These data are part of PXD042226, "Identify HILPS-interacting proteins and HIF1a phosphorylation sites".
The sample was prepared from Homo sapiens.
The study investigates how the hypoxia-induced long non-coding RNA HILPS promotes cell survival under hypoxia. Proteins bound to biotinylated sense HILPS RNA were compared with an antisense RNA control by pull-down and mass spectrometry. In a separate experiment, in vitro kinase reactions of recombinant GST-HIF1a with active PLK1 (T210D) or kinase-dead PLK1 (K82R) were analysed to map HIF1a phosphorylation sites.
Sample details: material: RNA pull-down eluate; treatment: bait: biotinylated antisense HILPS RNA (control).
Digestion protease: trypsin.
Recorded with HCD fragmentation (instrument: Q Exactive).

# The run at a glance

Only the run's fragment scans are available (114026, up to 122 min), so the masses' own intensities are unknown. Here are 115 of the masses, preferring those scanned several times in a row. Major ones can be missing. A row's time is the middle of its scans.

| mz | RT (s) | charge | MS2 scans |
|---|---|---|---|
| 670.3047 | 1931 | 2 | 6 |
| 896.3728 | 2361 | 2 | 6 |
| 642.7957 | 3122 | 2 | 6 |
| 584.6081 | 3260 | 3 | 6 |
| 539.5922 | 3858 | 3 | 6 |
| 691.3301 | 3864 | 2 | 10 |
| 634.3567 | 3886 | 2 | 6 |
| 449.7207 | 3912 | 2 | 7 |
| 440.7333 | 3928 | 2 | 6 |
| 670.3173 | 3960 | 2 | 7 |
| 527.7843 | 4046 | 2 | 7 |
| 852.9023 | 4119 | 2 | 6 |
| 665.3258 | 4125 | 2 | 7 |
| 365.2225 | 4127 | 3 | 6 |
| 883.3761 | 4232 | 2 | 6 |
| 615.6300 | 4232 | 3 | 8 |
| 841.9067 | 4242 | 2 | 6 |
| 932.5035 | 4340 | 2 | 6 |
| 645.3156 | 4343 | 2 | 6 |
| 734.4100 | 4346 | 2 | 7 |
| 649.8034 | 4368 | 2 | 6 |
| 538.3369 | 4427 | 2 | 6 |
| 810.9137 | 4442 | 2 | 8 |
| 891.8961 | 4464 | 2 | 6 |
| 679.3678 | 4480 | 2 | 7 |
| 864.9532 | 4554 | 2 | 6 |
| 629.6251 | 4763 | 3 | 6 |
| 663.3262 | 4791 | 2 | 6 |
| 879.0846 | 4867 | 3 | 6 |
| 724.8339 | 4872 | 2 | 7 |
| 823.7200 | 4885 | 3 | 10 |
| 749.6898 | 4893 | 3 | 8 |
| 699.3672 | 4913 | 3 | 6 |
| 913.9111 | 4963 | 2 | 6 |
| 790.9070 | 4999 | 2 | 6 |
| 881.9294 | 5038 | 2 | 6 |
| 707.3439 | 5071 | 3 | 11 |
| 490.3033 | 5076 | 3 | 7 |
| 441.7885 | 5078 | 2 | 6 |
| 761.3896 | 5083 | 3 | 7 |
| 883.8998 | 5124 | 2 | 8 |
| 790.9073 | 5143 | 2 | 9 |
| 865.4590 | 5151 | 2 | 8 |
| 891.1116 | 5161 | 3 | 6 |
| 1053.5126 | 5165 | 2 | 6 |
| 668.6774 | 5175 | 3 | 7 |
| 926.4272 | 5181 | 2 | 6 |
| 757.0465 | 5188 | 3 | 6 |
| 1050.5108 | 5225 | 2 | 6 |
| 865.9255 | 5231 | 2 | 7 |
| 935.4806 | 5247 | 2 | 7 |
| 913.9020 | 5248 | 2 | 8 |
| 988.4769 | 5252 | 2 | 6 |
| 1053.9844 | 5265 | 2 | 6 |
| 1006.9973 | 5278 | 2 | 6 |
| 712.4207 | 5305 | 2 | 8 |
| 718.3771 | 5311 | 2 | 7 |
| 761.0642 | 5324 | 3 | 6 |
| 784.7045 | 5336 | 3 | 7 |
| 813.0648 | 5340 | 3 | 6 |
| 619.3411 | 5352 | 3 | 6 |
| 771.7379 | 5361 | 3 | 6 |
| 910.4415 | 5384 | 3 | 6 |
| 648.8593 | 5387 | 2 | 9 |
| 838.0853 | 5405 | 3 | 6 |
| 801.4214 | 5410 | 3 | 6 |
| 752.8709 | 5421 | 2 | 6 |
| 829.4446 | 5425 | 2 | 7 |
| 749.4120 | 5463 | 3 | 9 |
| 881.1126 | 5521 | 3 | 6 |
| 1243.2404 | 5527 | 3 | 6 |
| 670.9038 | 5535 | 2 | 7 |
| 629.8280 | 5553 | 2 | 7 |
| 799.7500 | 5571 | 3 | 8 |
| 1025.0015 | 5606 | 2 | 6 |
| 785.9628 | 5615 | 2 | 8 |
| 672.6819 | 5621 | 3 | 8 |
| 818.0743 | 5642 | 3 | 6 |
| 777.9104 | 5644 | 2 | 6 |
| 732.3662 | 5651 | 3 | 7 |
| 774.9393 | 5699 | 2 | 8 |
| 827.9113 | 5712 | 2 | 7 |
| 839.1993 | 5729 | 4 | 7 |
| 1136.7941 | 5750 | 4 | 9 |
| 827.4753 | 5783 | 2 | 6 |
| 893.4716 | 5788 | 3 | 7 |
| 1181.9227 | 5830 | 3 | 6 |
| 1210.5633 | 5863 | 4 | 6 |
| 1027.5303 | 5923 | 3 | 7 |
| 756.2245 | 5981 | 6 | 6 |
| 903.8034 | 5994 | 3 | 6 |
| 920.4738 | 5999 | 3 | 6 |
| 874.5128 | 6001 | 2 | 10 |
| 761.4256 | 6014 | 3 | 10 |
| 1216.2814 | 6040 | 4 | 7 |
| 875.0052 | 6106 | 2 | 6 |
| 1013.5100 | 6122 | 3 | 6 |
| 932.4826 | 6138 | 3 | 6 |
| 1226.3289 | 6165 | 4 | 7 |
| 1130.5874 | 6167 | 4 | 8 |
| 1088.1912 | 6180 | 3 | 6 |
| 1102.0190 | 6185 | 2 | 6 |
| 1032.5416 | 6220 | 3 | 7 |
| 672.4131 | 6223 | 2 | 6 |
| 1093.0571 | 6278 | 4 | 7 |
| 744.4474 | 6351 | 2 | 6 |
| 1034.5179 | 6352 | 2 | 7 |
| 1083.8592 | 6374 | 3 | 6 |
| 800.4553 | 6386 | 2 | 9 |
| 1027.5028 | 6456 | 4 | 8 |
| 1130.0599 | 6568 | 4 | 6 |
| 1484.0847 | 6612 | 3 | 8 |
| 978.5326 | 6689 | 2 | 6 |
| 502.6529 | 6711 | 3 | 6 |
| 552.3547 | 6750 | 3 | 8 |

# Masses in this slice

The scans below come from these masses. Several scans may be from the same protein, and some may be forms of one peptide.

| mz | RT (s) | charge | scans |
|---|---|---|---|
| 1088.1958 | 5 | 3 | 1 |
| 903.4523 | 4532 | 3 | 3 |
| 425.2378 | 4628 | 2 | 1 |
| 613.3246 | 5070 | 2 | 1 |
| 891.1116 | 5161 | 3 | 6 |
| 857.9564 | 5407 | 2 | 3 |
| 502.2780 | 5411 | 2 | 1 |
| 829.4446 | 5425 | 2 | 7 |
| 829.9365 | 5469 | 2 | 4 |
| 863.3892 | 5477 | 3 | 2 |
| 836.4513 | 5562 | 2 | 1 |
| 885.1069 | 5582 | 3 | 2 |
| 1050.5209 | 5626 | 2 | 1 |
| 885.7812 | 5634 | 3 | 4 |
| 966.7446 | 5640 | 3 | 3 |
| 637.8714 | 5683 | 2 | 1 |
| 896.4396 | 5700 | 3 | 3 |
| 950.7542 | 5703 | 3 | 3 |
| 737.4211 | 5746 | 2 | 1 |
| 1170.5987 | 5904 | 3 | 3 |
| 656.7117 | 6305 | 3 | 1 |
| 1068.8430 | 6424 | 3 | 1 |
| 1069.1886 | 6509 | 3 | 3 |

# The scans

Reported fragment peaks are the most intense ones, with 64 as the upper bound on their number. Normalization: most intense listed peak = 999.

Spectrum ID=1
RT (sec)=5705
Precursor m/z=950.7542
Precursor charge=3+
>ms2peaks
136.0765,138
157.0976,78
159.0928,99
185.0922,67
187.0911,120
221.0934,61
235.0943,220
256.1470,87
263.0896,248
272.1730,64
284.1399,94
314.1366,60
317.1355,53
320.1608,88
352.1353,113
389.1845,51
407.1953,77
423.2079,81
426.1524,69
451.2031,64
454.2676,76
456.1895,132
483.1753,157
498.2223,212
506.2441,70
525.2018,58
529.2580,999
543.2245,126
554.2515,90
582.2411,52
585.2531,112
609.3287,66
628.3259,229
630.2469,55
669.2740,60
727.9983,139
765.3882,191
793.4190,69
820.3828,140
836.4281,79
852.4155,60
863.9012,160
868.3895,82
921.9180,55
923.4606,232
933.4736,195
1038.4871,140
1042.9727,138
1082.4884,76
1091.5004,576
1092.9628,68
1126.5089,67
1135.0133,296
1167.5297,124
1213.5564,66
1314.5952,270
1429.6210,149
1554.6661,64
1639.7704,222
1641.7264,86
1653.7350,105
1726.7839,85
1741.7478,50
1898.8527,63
Putative IDs:
#1 MMYGVSPWGDSPIDFEDSAHVPC[+57.0215]PR: firm, 99%
Annotated peaks:
  136.08 Y immonium
  157.10 internal-GV
  159.09 W immonium
  185.09 internal-SP
  221.09 internal-YG
  235.09 a2
  256.15 internal-PW-CO
  263.09 b2
  272.17 y2
  284.14 internal-PW
  320.16 internal-YGV
  352.14 internal-MYG
  407.20 internal-YGVS
  426.15 b3
  451.20 internal-MYGV
  456.19 internal-PWGD
  483.18 b4
  529.26 y4
  543.22 internal-PWGDS
  554.25 a5
  582.24 b5
  628.33 y5
  669.27 b6
  765.39 y6
  820.38 y14++
  836.43 y7
  863.90 y15++
  923.46 y8
  1038.49 y9
  1042.97 y18++
  1082.49 y19-H2O++
  1091.50 y19++
  1126.51 y20-NH3++
  1135.01 y20++
  1167.53 y10
  1314.60 y11
  1429.62 y12
  1639.77 y14
  1726.78 y15
  1898.85 y17

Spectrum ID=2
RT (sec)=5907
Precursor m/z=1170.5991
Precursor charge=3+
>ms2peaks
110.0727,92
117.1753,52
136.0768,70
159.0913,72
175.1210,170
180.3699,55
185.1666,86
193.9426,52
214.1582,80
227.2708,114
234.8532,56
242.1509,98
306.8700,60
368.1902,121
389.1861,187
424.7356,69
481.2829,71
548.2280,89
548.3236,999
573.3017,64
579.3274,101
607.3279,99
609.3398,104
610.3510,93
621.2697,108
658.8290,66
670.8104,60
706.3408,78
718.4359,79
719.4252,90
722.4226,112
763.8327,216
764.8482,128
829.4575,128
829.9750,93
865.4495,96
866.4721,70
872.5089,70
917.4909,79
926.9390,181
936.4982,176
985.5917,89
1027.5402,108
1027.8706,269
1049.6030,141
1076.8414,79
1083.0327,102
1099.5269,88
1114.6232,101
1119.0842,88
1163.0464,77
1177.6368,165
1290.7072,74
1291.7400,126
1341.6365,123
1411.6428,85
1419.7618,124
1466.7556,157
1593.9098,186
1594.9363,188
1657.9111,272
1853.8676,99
Putative IDs:
#1 LQVEHPC[+57.0215]TEM[+15.9949]VADVNLPAAQLQIAM[+15.9949]GIPLYR: good, 90%
Annotated peaks:
  110.07 H immonium
  136.08 Y immonium
  175.12 y1
  214.16 a2
  242.15 b2
  389.19 internal-IAM[+15.9949]G
  548.32 y4
  579.33 a5
  607.33 b5
  609.34 internal-PAAQLQ
  621.27 b10++
  670.81 b11++
  718.44 y6
  763.83 b13++
  829.46 y15++
  865.45 y7
  926.94 b16++
  936.50 y8
  985.59 y9-CH4SO
  1177.64 y10
  1290.71 y11
  1411.64 b12
  1593.91 y15-CH4SO
  1657.91 y15

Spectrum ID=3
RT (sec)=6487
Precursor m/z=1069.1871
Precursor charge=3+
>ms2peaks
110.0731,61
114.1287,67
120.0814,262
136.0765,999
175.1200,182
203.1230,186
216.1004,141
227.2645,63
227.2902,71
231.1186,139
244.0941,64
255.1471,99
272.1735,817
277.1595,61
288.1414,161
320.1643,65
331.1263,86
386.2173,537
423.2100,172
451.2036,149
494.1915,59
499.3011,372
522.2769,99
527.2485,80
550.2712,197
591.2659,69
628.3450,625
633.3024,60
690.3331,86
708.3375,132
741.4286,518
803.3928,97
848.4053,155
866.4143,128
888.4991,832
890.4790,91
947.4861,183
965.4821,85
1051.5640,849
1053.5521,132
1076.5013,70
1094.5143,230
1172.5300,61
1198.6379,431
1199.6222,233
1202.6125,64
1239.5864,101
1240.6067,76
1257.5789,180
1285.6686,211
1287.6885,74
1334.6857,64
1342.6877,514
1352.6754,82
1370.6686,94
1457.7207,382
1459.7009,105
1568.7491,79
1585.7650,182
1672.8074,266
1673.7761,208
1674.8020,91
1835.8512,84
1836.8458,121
Putative IDs:
#1 MVGYVSAGTVEYLYSQDGSFYFLELNPR: firm, 99%
Annotated peaks:
  120.08 F immonium
  136.08 Y immonium
  175.12 y1
  203.12 a2
  216.10 internal-SQ
  231.12 b2
  244.09 internal-QD
  255.15 y2-NH3
  272.17 y2
  288.14 b3
  320.16 internal-VGY
  331.13 internal-SQD
  386.22 y3
  423.21 a4
  451.20 b4
  494.19 internal-YSQD
  499.30 y4
  522.28 a5
  550.27 b5
  628.35 y5
  690.33 b7-H2O
  708.34 b7
  741.43 y6
  848.41 b9-H2O
  866.41 b9
  888.50 y7
  965.48 b10
  1051.56 y8
  1076.50 b11-H2O
  1094.51 b11
  1198.64 y9
  1239.59 b12-H2O
  1240.61 y21-H2O++
  1257.58 b12
  1285.67 y10
  1342.69 y11
  1352.68 b13-H2O
  1370.67 b13
  1457.72 y12
  1459.70 y25++
  1568.75 y13-NH3
  1585.77 y13
  1672.81 y14
  1835.85 y15
  1836.85 y15 M+1

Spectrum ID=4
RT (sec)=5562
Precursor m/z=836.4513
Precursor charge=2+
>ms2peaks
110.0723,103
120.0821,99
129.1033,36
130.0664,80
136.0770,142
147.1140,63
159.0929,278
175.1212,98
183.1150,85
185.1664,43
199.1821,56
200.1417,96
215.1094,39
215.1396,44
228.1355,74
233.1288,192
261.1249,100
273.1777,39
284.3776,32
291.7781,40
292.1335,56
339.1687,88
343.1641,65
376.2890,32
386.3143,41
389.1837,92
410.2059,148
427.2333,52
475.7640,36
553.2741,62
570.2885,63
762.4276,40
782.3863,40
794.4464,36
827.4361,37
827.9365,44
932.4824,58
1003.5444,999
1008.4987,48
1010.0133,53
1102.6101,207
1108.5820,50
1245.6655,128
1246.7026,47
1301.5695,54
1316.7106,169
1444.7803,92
Putative IDs:
#1 QVQAE[+14.0157]VPGSPIFVMR: good, 90%
Annotated peaks:
  120.08 F immonium
  175.12 y1
  200.14 a2
  228.14 b2
  339.17 b3-NH3
  343.16 internal-QAE[+14.0157]
  410.21 b4-NH3
  427.23 b4
  553.27 b5-NH3
  570.29 b5
  762.43 y6
  827.44 precursor-H2O++
  827.94 precursor-NH3++
  1003.54 y9
  1102.61 y10
  1245.67 y11
  1316.71 y12
  1444.78 y13

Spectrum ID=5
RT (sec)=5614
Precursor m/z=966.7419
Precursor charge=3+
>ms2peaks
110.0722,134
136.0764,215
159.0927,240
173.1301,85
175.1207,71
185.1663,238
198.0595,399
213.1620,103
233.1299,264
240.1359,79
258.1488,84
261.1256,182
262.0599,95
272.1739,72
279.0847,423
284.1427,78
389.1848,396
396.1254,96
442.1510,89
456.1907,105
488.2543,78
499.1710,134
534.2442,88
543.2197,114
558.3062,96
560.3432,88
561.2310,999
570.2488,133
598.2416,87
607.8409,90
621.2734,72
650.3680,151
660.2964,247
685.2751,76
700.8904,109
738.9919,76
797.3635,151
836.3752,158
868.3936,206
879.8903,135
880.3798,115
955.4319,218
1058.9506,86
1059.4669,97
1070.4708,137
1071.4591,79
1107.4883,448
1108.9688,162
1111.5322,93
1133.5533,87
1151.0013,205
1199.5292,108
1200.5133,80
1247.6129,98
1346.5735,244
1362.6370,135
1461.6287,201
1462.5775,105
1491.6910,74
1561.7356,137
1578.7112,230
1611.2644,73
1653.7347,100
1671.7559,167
Putative IDs: not identified

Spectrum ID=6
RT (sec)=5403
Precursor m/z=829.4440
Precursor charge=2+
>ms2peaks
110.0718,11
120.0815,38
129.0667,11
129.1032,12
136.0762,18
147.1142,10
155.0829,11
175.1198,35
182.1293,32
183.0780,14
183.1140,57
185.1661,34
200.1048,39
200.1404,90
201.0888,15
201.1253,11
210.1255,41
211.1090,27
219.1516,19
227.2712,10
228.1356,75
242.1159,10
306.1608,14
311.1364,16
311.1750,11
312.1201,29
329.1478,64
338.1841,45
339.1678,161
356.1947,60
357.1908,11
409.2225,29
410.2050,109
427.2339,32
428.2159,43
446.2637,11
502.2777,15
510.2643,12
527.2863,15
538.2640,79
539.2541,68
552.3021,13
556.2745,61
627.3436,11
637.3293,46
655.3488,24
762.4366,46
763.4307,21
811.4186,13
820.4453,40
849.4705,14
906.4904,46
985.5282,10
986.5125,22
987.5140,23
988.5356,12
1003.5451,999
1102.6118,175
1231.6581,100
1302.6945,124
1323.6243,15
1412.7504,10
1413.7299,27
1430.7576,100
Against scan 4, the neutral mass is about 14.01 Da lighter. Shared peaks include that scan's b2, b4, y1, y6, y9 and y10. Shifted by that mass: scan 4's b5 to 556.27, y11 to 1231.66, y12 to 1302.69, y13 to 1430.76.
Putative IDs:
#1 QVQAEVPGSPIFVMR: firm, 99%
Annotated peaks:
  120.08 F immonium
  155.08 internal-PG
  175.12 y1
  183.08 internal-AE-H2O
  200.10 internal-QA
  200.14 a2
  201.09 internal-AE
  210.13 b2-H2O
  211.11 b2-NH3
  228.14 b2
  242.12 internal-PGS
  306.16 y2
  311.14 internal-QAE-H2O
  329.15 internal-QAE
  338.18 b3-H2O
  339.17 b3-NH3
  356.19 b3
  409.22 b4-H2O
  410.21 b4-NH3
  427.23 b4
  428.22 internal-VQAE
  502.28 y9++
  538.26 b5-H2O
  539.25 b5-NH3
  552.30 y4
  556.27 b5
  637.33 b6-H2O
  655.35 b6
  762.44 y6
  820.45 precursor-H2O++
  849.47 y7
  906.49 y8
  985.53 y9-H2O
  986.51 y9-NH3
  987.51 y9-NH3 M+1
  1003.55 y9
  1102.61 y10
  1231.66 y11
  1302.69 y12
  1412.75 y13-H2O
  1413.73 y13-NH3
  1430.76 y13

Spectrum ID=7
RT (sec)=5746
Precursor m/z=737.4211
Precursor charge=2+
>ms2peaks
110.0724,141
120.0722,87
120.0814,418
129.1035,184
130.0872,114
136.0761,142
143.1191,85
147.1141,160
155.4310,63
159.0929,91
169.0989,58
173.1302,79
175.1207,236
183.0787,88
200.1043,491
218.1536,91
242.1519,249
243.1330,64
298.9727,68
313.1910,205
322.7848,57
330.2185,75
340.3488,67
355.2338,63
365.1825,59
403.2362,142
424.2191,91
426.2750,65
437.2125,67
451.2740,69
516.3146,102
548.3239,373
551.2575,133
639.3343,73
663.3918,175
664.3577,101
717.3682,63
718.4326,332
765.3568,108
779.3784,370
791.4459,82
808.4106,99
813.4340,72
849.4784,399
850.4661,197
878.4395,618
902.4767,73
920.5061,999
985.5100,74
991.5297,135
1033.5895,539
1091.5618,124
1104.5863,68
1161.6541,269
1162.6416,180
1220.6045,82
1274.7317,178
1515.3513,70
Against scan 2, the neutral mass is about 2035.95 Da lighter. Recurring here: scan 2's y1, y4 and y6.
Putative IDs:
#1 AQLQIAMGIPLYR: firm, 99%
Annotated peaks:
  136.08 Y immonium
  175.12 y1
  183.08 b2-NH3
  200.10 b2
  242.15 internal-QL
  313.19 b3
  424.22 b4-NH3
  426.28 internal-LQIA
  451.27 y3
  548.32 y4
  718.43 y6
  813.43 b8
  849.48 y7
  920.51 y8
  1033.59 y9
  1161.65 y10
  1274.73 y11

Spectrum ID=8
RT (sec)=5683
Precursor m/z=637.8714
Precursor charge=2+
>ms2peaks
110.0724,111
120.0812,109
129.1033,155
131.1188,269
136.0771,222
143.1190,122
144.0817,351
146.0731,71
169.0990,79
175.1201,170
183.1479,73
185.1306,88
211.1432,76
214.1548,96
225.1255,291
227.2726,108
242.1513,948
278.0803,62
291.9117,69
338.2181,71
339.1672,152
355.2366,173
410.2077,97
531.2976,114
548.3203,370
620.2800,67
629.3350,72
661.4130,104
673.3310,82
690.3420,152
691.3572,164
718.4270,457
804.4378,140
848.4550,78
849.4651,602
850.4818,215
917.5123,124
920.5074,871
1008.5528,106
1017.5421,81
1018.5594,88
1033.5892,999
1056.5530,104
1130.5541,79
Against scan 7, the neutral mass is about 199.10 Da lighter. Recurring here: scan 7's y1, y4, y6, y7, y8 and y9.
Putative IDs:
#1 LQIAMGIPLYR: firm, 99%
Annotated peaks:
  136.08 Y immonium
  175.12 y1
  185.13 internal-IA
  211.14 internal-IP
  214.15 a2
  225.13 b2-NH3
  242.15 b2
  355.24 b3
  531.30 y4-NH3
  548.32 y4
  661.41 y5
  718.43 y6
  849.47 y7
  920.51 y8
  1033.59 y9

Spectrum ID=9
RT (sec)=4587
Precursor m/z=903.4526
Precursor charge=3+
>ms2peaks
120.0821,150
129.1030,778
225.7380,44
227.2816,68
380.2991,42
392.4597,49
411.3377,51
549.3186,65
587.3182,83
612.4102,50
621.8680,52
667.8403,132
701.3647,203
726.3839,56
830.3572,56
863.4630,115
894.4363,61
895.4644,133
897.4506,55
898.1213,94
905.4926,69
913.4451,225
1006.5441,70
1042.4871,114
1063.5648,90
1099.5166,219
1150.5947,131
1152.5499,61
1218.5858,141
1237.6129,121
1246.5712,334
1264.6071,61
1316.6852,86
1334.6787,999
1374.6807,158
Putative IDs:
#1 RITSENPDEGFKPSSGTVQELNFR: firm, 99%
Annotated peaks:
  120.08 F immonium
  549.32 y4
  587.32 b5
  667.84 y12++
  701.36 b6
  897.45 precursor-H2O+++
  905.49 y7
  913.45 b8
  1006.54 y8
  1042.49 b9
  1063.56 y9
  1099.52 b10
  1150.59 y10
  1218.59 a11
  1237.61 y11
  1246.57 b11
  1316.69 y12-H2O
  1334.68 y12
  1374.68 b12

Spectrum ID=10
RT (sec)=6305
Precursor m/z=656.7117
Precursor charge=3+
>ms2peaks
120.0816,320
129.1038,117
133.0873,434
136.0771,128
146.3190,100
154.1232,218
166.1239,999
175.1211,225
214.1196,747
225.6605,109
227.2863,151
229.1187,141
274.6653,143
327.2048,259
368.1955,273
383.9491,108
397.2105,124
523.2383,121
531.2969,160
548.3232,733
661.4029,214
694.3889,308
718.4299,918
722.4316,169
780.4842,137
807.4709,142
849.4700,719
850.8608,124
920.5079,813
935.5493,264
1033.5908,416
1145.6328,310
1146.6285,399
Compared with scan 7, the neutral mass is about 494.29 Da heavier. Recurring here: that scan's y1, y4, y6, y7, y8 and y9. Moved by the same mass: scan 7's b2 to 694.39 (b7 here), b3 to 807.47 (b8 here).
Putative IDs:
#1 VNLPAAQLQIAMGIPLYR: firm, 99%
Annotated peaks:
  136.08 Y immonium
  175.12 y1
  214.12 b2
  274.67 y4++
  327.20 b3
  368.20 internal-PAAQ
  531.30 y4-NH3
  548.32 y4
  661.40 y5
  694.39 b7
  718.43 y6
  807.47 b8
  849.47 y7
  920.51 y8
  1033.59 y9

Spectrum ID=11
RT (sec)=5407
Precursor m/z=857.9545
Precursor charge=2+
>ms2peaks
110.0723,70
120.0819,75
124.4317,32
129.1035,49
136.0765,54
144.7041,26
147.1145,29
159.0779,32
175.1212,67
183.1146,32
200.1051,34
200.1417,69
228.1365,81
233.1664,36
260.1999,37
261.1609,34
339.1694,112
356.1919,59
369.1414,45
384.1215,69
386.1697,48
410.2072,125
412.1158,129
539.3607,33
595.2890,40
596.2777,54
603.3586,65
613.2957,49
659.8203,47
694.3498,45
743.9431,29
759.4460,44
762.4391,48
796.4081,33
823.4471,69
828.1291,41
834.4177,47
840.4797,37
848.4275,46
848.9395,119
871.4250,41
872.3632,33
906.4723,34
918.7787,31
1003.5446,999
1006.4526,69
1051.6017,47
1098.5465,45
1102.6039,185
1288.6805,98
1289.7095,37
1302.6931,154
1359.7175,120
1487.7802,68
Compared with scan 6, the neutral mass is about 57.02 Da heavier. The peaks in common include that scan's b2, b3, y1, y6, y8, y9 and y10. Shifted by that mass: that scan's b5 to 613.30, y11 to 1288.68, y12 to 1359.72, y13 to 1487.78.
Putative IDs:
#1 QVQAE[+57.0215]VPGSPIFVMR: good, 90%
Annotated peaks:
  120.08 F immonium
  175.12 y1
  200.11 internal-QA
  200.14 a2
  228.14 b2
  233.17 internal-IF-CO
  261.16 internal-IF
  339.17 b3-NH3
  356.19 b3
  386.17 internal-QAE[+57.0215]
  410.21 b4-NH3
  595.29 b5-H2O
  596.28 b5-NH3
  613.30 b5
  694.35 b6-H2O
  762.44 y6
  848.43 b8-H2O
  848.94 precursor-H2O++
  906.47 y8
  1003.54 y9
  1102.60 y10
  1288.68 y11
  1359.72 y12
  1487.78 y13

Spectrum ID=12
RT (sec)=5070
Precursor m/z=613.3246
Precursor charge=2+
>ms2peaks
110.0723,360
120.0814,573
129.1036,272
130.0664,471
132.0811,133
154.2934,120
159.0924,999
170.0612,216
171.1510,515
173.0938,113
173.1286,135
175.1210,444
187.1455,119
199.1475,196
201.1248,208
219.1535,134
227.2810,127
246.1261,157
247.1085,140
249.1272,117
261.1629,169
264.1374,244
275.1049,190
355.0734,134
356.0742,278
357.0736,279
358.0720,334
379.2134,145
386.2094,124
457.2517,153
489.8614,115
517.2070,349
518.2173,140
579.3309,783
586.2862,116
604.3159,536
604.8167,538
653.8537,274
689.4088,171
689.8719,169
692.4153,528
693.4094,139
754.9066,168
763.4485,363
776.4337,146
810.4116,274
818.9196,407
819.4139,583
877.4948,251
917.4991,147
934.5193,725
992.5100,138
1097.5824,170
Putative IDs:
#1 QYGNAISLFGR: firm, 99%
Annotated peaks:
  120.08 F immonium
  173.13 internal-IS-CO
  175.12 y1
  201.12 internal-IS
  261.16 internal-LF
  264.14 a2
  275.10 b2-NH3
  379.21 y3
  386.21 internal-NAIS
  517.21 b5-NH3
  579.33 y5
  604.32 precursor-H2O++
  604.82 precursor-NH3++
  692.42 y6
  763.45 y7
  877.49 y8
  917.50 y9-NH3
  934.52 y9
  1097.58 y10

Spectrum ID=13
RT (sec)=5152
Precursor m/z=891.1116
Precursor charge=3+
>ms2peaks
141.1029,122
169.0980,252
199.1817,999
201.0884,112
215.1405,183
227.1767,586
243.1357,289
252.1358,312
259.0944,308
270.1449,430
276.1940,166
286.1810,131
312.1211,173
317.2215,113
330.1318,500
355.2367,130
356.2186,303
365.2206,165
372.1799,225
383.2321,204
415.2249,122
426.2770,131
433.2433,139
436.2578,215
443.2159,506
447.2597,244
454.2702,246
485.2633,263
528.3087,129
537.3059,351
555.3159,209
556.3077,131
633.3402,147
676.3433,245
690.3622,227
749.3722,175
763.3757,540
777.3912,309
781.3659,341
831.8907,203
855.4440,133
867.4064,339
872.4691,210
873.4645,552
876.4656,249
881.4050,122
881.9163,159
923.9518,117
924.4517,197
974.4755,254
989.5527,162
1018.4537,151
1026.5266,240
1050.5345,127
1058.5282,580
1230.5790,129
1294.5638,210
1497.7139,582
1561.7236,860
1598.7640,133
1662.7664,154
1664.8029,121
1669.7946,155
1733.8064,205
Putative IDs:
#1 IIEEAPATIATPAVFEHM[+15.9949]EQC[+57.0215]AVK: firm, 99%
Annotated peaks:
  199.18 a2
  227.18 b2
  252.14 internal-PAT-H2O
  270.14 internal-PAT
  312.12 internal-EEA-H2O
  317.22 y3
  330.13 internal-EEA
  356.22 b3
  372.18 internal-IEE
  383.23 internal-PATI
  443.22 internal-IEEA
  454.27 internal-PATIA
  485.26 b4
  528.31 a5
  555.32 internal-PATIAT
  556.31 b5
  781.37 y13++
  831.89 y14++
  867.41 y15++
  923.95 y16++
  924.45 y16++ M+1
  974.48 y17++
  1018.45 y8
  1026.53 y19-CH4SO++
  1058.53 y19++
  1294.56 y10
  1561.72 y13
  1598.76 y14-CH4SO
  1662.77 y14
  1733.81 y15

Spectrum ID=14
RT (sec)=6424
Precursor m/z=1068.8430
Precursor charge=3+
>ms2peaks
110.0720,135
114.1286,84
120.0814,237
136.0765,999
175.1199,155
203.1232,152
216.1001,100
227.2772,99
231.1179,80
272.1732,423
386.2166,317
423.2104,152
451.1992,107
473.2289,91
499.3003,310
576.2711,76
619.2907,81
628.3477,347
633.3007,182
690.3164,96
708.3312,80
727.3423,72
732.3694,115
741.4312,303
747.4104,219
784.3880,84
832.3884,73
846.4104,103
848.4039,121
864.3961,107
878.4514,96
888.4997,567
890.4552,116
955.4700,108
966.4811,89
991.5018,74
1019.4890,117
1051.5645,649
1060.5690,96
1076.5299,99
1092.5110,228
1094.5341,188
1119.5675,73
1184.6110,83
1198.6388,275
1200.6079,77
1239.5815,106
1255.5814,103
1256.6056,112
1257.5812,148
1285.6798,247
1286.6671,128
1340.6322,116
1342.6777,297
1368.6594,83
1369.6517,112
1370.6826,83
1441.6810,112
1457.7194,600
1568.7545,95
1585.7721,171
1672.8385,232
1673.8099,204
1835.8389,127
Putative IDs: none found

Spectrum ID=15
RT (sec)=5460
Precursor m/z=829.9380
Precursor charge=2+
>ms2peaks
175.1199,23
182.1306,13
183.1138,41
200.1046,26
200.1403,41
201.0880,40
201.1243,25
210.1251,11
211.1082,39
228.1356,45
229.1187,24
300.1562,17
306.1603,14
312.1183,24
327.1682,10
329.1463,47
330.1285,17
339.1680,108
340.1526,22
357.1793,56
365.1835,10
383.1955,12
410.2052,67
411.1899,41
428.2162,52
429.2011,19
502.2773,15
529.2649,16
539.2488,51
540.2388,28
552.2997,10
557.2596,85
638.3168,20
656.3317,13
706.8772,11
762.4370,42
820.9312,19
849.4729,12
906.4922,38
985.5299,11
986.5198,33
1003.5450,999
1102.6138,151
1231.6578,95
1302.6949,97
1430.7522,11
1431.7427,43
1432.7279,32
Compared with scan 6, this peptide measures about 0.99 Da heavier. Recurring here: scan 6's y6, y7, y8, y9, y9++, y10, y11 and y12. Shifted by that mass: that scan's b3 to 357.18, b4 to 428.22, b5 to 557.26, b6 to 656.33, y13 to 1431.74.
Putative IDs:
#1 QVQ[+0.9840]AEVPGSPIFVMR: good, 95%
Annotated peaks:
  175.12 y1
  200.14 a2
  201.09 internal-Q[+0.9840]A
  201.12 internal-VQ[+0.9840]-CO
  210.13 b2-H2O
  211.11 b2-NH3
  228.14 b2
  229.12 internal-VQ[+0.9840]
  300.16 internal-VQ[+0.9840]A
  306.16 y2
  339.17 b3-H2O
  340.15 b3-NH3
  357.18 b3
  383.20 internal-EVPG
  410.21 b4-H2O
  411.19 b4-NH3
  428.22 b4
  429.20 internal-VQ[+0.9840]AE
  502.28 y9++
  529.26 a5
  539.25 b5-H2O
  540.24 b5-NH3
  552.30 y4
  557.26 b5
  638.32 b6-H2O
  656.33 b6
  762.44 y6
  820.93 precursor-H2O++
  849.47 y7
  906.49 y8
  985.53 y9-H2O
  986.52 y9-NH3
  1003.55 y9
  1102.61 y10
  1231.66 y11
  1302.69 y12
  1431.74 y13

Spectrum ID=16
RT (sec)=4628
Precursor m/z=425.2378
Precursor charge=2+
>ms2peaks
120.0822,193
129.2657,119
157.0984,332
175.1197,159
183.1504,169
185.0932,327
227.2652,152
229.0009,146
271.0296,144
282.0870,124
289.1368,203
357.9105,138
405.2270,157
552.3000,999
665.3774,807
Putative IDs:
#1 SPIFVMR: firm, 98%
Annotated peaks:
  120.08 F immonium
  157.10 a2
  175.12 y1
  185.09 b2
  289.14 y2-NH3
  405.23 y3
  552.30 y4
  665.38 y5

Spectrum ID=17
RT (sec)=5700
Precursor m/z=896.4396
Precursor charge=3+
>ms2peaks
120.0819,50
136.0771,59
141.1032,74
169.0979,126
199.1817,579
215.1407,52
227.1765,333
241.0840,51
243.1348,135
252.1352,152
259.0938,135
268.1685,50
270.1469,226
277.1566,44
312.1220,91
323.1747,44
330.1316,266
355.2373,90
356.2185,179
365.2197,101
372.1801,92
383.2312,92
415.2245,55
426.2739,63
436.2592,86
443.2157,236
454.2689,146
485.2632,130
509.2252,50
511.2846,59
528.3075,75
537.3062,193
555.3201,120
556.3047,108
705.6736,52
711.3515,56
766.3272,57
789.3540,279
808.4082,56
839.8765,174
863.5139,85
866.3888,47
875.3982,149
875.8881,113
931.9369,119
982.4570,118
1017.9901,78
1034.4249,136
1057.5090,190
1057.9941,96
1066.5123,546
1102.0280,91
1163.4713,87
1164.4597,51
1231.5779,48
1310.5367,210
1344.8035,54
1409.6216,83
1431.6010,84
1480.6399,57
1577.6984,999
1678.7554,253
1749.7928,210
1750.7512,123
Relative to scan 13, the neutral mass is about 15.98 Da heavier. Recurring here: that scan's b2, b3, b4 and b5. Moved by the same mass, divided by the ion's charge: scan 13's y8 to 1034.42, y10 to 1310.54, y13 to 1577.70, y13++ to 789.35, y14 to 1678.76.
Putative IDs:
#1 IIEEAPATIATPAVFEHM[+31.9898]EQC[+57.0215]AVK: fair, 70%
Annotated peaks:
  120.08 F immonium
  141.10 internal-AP-CO
  169.10 internal-AP
  199.18 a2
  215.14 internal-TI
  227.18 b2
  243.13 internal-IE
  259.09 internal-EE
  330.13 internal-EEA
  356.22 b3
  383.23 internal-PATI
  443.22 internal-IEEA
  485.26 b4
  556.30 b5
  789.35 y13++
  839.88 y14++
  866.39 y15-H2O++
  875.40 y15++
  931.94 y16++
  982.46 y17++
  1017.99 y18++
  1034.42 y8
  1057.51 y19-H2O++
  1057.99 y19-NH3++
  1066.51 y19++
  1102.03 y20++
  1163.47 y9
  1310.54 y10
  1409.62 y11
  1480.64 y12
  1577.70 y13
  1678.76 y14
  1749.79 y15

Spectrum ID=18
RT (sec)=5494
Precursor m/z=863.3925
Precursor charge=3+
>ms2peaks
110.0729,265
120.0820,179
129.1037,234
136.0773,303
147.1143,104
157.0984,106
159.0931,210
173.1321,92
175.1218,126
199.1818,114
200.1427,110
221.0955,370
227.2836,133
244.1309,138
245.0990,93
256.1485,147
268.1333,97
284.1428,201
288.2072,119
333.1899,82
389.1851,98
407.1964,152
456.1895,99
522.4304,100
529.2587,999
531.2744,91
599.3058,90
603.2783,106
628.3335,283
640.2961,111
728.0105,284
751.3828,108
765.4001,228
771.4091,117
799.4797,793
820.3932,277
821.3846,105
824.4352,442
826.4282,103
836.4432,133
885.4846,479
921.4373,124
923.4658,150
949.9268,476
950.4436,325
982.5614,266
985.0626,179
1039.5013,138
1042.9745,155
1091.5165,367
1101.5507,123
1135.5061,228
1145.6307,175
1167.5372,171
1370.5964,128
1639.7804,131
Compared with scan 1, this peptide measures about 262.09 Da lighter. The peaks in common include that scan's y4, y5, y6, y8, y10, y14, y14++ and y18++. Shifted by that mass: that scan's b4 to 221.10 (b2 here), b6 to 407.20 (b4 here).
Putative IDs:
#1 YGVSPWGDSPIDFEDSAHVPC[+57.0215]PR: good, 90%
Annotated peaks:
  110.07 H immonium
  120.08 F immonium
  136.08 Y immonium
  159.09 W immonium
  175.12 y1
  221.10 b2
  244.13 internal-GVS
  389.19 b4-H2O
  407.20 b4
  529.26 y4
  628.33 y5
  765.40 y6
  820.39 y14++
  923.47 y8
  949.93 y17++
  1042.97 y18++
  1167.54 y10
  1639.78 y14

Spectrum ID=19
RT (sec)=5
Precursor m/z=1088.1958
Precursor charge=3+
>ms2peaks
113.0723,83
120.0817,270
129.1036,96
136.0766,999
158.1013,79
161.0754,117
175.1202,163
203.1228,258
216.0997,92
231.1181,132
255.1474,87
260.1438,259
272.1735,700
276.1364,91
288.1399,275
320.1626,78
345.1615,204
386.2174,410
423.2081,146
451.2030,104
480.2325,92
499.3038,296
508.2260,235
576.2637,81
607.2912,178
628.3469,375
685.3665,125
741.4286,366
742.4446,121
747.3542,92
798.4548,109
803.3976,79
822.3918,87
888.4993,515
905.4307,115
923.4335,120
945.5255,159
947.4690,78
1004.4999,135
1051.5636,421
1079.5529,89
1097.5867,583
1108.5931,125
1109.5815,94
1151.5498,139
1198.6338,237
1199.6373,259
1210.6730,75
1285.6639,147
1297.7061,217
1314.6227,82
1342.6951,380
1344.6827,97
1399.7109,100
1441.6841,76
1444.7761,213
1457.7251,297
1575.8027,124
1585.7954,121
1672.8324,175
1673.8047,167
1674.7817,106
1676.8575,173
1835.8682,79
Putative IDs:
#1 [+57.0215]-MVGYVSAGTVEYLYSQDGSFYFLELNPR: tentative, 45%
#2 M[+57.0215]VGYVSAGTVEYLYSQDGSFYFLELNPR: speculative, 15%
The site of the modification is ambiguous.
Annotated peaks under the best match:
  120.08 F immonium
  136.08 Y immonium
  161.08 a1
  175.12 y1
  216.10 internal-SQ
  255.15 y2-NH3
  260.14 a2
  272.17 y2
  288.14 b2
  320.16 internal-VGY
  345.16 b3
  386.22 y3
  480.23 a4
  499.30 y4
  508.23 b4
  607.29 b5
  628.35 y5
  741.43 y6
  747.35 b7-H2O
  822.39 b8
  888.50 y7
  905.43 b9-H2O
  923.43 b9
  1004.50 b10-H2O
  1051.56 y8
  1151.55 b11
  1198.63 y9
  1199.64 y9 M+1
  1285.66 y10
  1314.62 b12
  1342.70 y11
  1457.73 y12
  1585.80 y13
  1835.87 y15

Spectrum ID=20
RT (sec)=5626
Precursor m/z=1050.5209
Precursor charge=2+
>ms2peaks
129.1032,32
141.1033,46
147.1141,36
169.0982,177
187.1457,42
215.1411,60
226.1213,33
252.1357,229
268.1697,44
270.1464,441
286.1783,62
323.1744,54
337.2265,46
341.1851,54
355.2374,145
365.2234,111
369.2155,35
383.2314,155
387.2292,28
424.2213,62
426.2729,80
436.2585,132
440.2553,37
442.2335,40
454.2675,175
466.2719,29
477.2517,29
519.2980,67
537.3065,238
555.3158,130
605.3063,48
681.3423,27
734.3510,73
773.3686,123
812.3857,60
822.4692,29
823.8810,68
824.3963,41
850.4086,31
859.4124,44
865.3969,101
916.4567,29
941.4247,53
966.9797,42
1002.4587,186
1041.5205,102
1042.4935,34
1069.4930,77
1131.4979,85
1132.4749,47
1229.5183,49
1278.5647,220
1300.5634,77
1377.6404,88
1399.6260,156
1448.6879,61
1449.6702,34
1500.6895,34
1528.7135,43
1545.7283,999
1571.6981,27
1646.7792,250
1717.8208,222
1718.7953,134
Putative IDs:
#1 PATIATPAVFEHMEQC[+57.0215]AVK: firm, 99%
Annotated peaks:
  129.10 y1-H2O
  141.10 a2
  147.11 y1
  169.10 b2
  187.15 internal-TI-CO
  215.14 internal-TI
  252.14 b3-H2O
  268.17 internal-PAV
  270.15 b3
  286.18 internal-ATI
  341.19 internal-ATPA
  355.24 a4
  365.22 b4-H2O
  369.22 internal-TPAV
  383.23 b4
  387.23 internal-TIAT
  426.27 a5
  436.26 b5-H2O
  454.27 b5
  477.25 y4
  537.31 b6-H2O
  555.32 b6
  605.31 y5
  681.34 internal-PAVFEH
  734.35 y6
  773.37 y13++
  822.47 b9
  823.88 y14++
  850.41 y15-H2O++
  859.41 y15++
  865.40 y7
  1002.46 y8
  1041.52 precursor-H2O++
  1131.50 y9
  1278.56 y10
  1377.64 y11
  1448.69 y12
  1528.71 y13-NH3
  1545.73 y13
  1646.78 y14
  1717.82 y15

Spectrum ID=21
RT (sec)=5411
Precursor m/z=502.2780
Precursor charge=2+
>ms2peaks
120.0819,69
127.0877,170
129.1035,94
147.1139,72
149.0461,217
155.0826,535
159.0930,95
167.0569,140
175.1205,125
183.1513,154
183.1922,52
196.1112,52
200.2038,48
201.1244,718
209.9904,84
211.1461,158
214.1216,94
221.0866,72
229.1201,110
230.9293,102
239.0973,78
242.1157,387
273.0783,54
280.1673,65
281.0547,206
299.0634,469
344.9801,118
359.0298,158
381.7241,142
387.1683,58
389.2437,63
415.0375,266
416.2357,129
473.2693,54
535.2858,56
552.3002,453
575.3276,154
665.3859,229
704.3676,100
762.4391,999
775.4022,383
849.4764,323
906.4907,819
Against scan 16, the neutral mass is about 154.08 Da heavier. Shared peaks include scan 16's y1, y4 and y5.
Putative IDs:
#1 PGSPIFVMR: firm, 99%
Annotated peaks:
  120.08 F immonium
  127.09 a2
  155.08 b2
  175.12 y1
  183.15 internal-PI-CO
  211.15 internal-PI
  214.12 a3
  242.12 b3
  381.72 y6++
  416.24 y7-H2O++
  552.30 y4
  665.39 y5
  762.44 y6
  849.48 y7
  906.49 y8

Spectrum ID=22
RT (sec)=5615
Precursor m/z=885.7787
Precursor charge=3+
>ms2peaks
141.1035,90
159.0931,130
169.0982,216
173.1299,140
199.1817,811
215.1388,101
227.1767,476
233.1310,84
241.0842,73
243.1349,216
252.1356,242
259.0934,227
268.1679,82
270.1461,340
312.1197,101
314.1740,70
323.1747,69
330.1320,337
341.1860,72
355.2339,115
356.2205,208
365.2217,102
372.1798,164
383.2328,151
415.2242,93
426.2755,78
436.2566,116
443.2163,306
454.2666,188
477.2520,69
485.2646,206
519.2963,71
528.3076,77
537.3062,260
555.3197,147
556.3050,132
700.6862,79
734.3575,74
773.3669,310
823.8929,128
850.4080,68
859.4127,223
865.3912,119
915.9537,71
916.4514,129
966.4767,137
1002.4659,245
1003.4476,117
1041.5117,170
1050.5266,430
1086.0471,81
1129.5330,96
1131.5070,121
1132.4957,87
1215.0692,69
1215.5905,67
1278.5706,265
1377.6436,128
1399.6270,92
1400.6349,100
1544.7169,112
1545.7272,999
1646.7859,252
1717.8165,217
Compared with scan 13, this peptide measures about 16.00 Da lighter. Recurring here: scan 13's b2, b3, b4 and b5. Moved by the same mass, divided by the ion's charge: that scan's y8 to 1002.47, y10 to 1278.57, y13 to 1545.73, y13++ to 773.37, y14 to 1646.79.
Putative IDs:
#1 IIEEAPATIATPAVFEHMEQC[+57.0215]AVK: firm, 99%
Annotated peaks:
  141.10 internal-AP-CO
  169.10 internal-AP
  199.18 a2
  215.14 internal-TI
  227.18 b2
  241.08 internal-EE-H2O
  243.13 internal-IE
  252.14 internal-PAT-H2O
  259.09 internal-EE
  268.17 internal-PAV
  270.15 internal-PAT
  312.12 internal-EEA-H2O
  330.13 internal-EEA
  341.19 internal-APAT
  356.22 b3
  372.18 internal-IEE
  383.23 internal-PATI
  443.22 internal-IEEA
  454.27 internal-PATIA
  477.25 y4
  485.26 b4
  528.31 a5
  555.32 internal-PATIAT
  556.31 b5
  734.36 y6
  773.37 y13++
  823.89 y14++
  850.41 y15-H2O++
  859.41 y15++
  865.39 y7
  915.95 y16++
  916.45 y16++ M+1
  966.48 y17++
  1002.47 y8
  1041.51 y19-H2O++
  1050.53 y19++
  1086.05 y20++
  1131.51 y9
  1215.07 y22++
  1278.57 y10
  1377.64 y11
  1545.73 y13
  1646.79 y14
  1717.82 y15

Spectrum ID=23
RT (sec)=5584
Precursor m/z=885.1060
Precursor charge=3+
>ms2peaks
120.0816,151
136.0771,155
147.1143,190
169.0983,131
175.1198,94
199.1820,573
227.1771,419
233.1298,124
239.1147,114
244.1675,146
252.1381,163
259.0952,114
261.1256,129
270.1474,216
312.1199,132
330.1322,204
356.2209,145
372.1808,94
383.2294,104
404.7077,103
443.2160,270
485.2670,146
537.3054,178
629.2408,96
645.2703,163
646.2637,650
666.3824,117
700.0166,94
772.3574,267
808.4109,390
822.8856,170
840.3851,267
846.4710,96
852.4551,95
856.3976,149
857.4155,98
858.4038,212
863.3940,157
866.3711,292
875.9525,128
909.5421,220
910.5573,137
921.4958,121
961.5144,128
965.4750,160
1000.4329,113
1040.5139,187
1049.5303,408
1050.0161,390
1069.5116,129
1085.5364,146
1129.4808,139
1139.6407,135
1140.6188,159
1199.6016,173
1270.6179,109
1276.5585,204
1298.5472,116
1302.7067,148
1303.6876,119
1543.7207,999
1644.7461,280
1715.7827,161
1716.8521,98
Compared with scan 13, this peptide measures about 18.02 Da lighter. Recurring here: scan 13's b2, b3 and b4. Moved by the same mass, divided by the ion's charge: scan 13's y8 to 1000.43, y10 to 1276.56, y13 to 1543.72, y13++ to 772.36, y14 to 1644.75.
Putative IDs:
#1 IIEEAPATIATPAVFEHM[+15.9949]E[-18.0106]QC[+57.0215]AVK: fair, 80%
Annotated peaks:
  120.08 F immonium
  147.11 y1
  199.18 a2
  227.18 b2
  252.14 internal-PAT-H2O
  270.15 internal-PAT
  312.12 internal-EEA-H2O
  330.13 internal-EEA
  356.22 b3
  372.18 internal-IEE
  383.23 internal-PATI
  443.22 internal-IEEA
  485.27 b4
  772.36 y13++
  822.89 y14++
  858.40 y15++
  863.39 y7
  965.48 y17++
  1000.43 y8
  1040.51 y19-H2O++
  1049.53 y19++
  1129.48 y9
  1270.62 y23++
  1276.56 y10
  1543.72 y13
  1644.75 y14
  1715.78 y15

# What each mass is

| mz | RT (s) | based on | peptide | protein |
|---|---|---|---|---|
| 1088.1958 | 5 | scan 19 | [+57.0215]-MVGYVSAGTVEYLYSQDGSFYFLELNPR (only a guess) | ACACA, if the peptide is right |
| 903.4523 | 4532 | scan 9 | RITSENPDEGFKPSSGTVQELNFR | ACACA (or a close relative) |
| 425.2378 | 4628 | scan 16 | SPIFVMR | ACACA |
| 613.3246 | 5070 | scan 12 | QYGNAISLFGR | ACACA |
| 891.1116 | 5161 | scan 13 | IIEEAPATIATPAVFEHM[+15.9949]EQC[+57.0215]AVK | ACACA |
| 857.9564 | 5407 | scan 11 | QVQAE[+57.0215]VPGSPIFVMR | ACACA |
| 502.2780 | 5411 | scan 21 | PGSPIFVMR | ACACA |
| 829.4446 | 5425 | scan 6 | QVQAEVPGSPIFVMR | ACACA |
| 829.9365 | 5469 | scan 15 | QVQ[+0.9840]AEVPGSPIFVMR | ACACA |
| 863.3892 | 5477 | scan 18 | YGVSPWGDSPIDFEDSAHVPC[+57.0215]PR | ACACA |
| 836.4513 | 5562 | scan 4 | QVQAE[+14.0157]VPGSPIFVMR | ACACA |
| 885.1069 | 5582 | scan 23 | IIEEAPATIATPAVFEHM[+15.9949]E[-18.0106]QC[+57.0215]AVK (uncertain) | ACACA, if the peptide is right |
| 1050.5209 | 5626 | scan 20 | PATIATPAVFEHMEQC[+57.0215]AVK | ACACA |
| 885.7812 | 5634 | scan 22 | IIEEAPATIATPAVFEHMEQC[+57.0215]AVK | ACACA |
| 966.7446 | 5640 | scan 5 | unknown | - |
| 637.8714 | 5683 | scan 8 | LQIAMGIPLYR | ACACA |
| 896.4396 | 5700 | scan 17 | IIEEAPATIATPAVFEHM[+31.9898]EQC[+57.0215]AVK (uncertain) | ACACA, if the peptide is right |
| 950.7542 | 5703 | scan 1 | MMYGVSPWGDSPIDFEDSAHVPC[+57.0215]PR | ACACA |
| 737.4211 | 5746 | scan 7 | AQLQIAMGIPLYR | ACACA |
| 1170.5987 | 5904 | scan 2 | LQVEHPC[+57.0215]TEM[+15.9949]VADVNLPAAQLQIAM[+15.9949]GIPLYR | ACACA |
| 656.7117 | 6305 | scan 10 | VNLPAAQLQIAMGIPLYR | ACACA |
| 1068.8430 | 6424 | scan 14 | unknown | - |
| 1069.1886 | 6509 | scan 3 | MVGYVSAGTVEYLYSQDGSFYFLELNPR | ACACA |

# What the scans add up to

- Scans 1, 2, 3, 4, 6, 7, 8, 9, 10, 11, 12, 13, 15, 16, 18, 20, 21 and 22: 14 peptides of Acetyl-CoA carboxylase 1 (ACACA, Q13085). These scans cover residues 336-350, 366-376, 387-410, 414-472, 478-502 and 509-532 of its 2346 residues. 1 of the peptides could also come from a close relative. Scans 17, 19 and 23 may belong here too.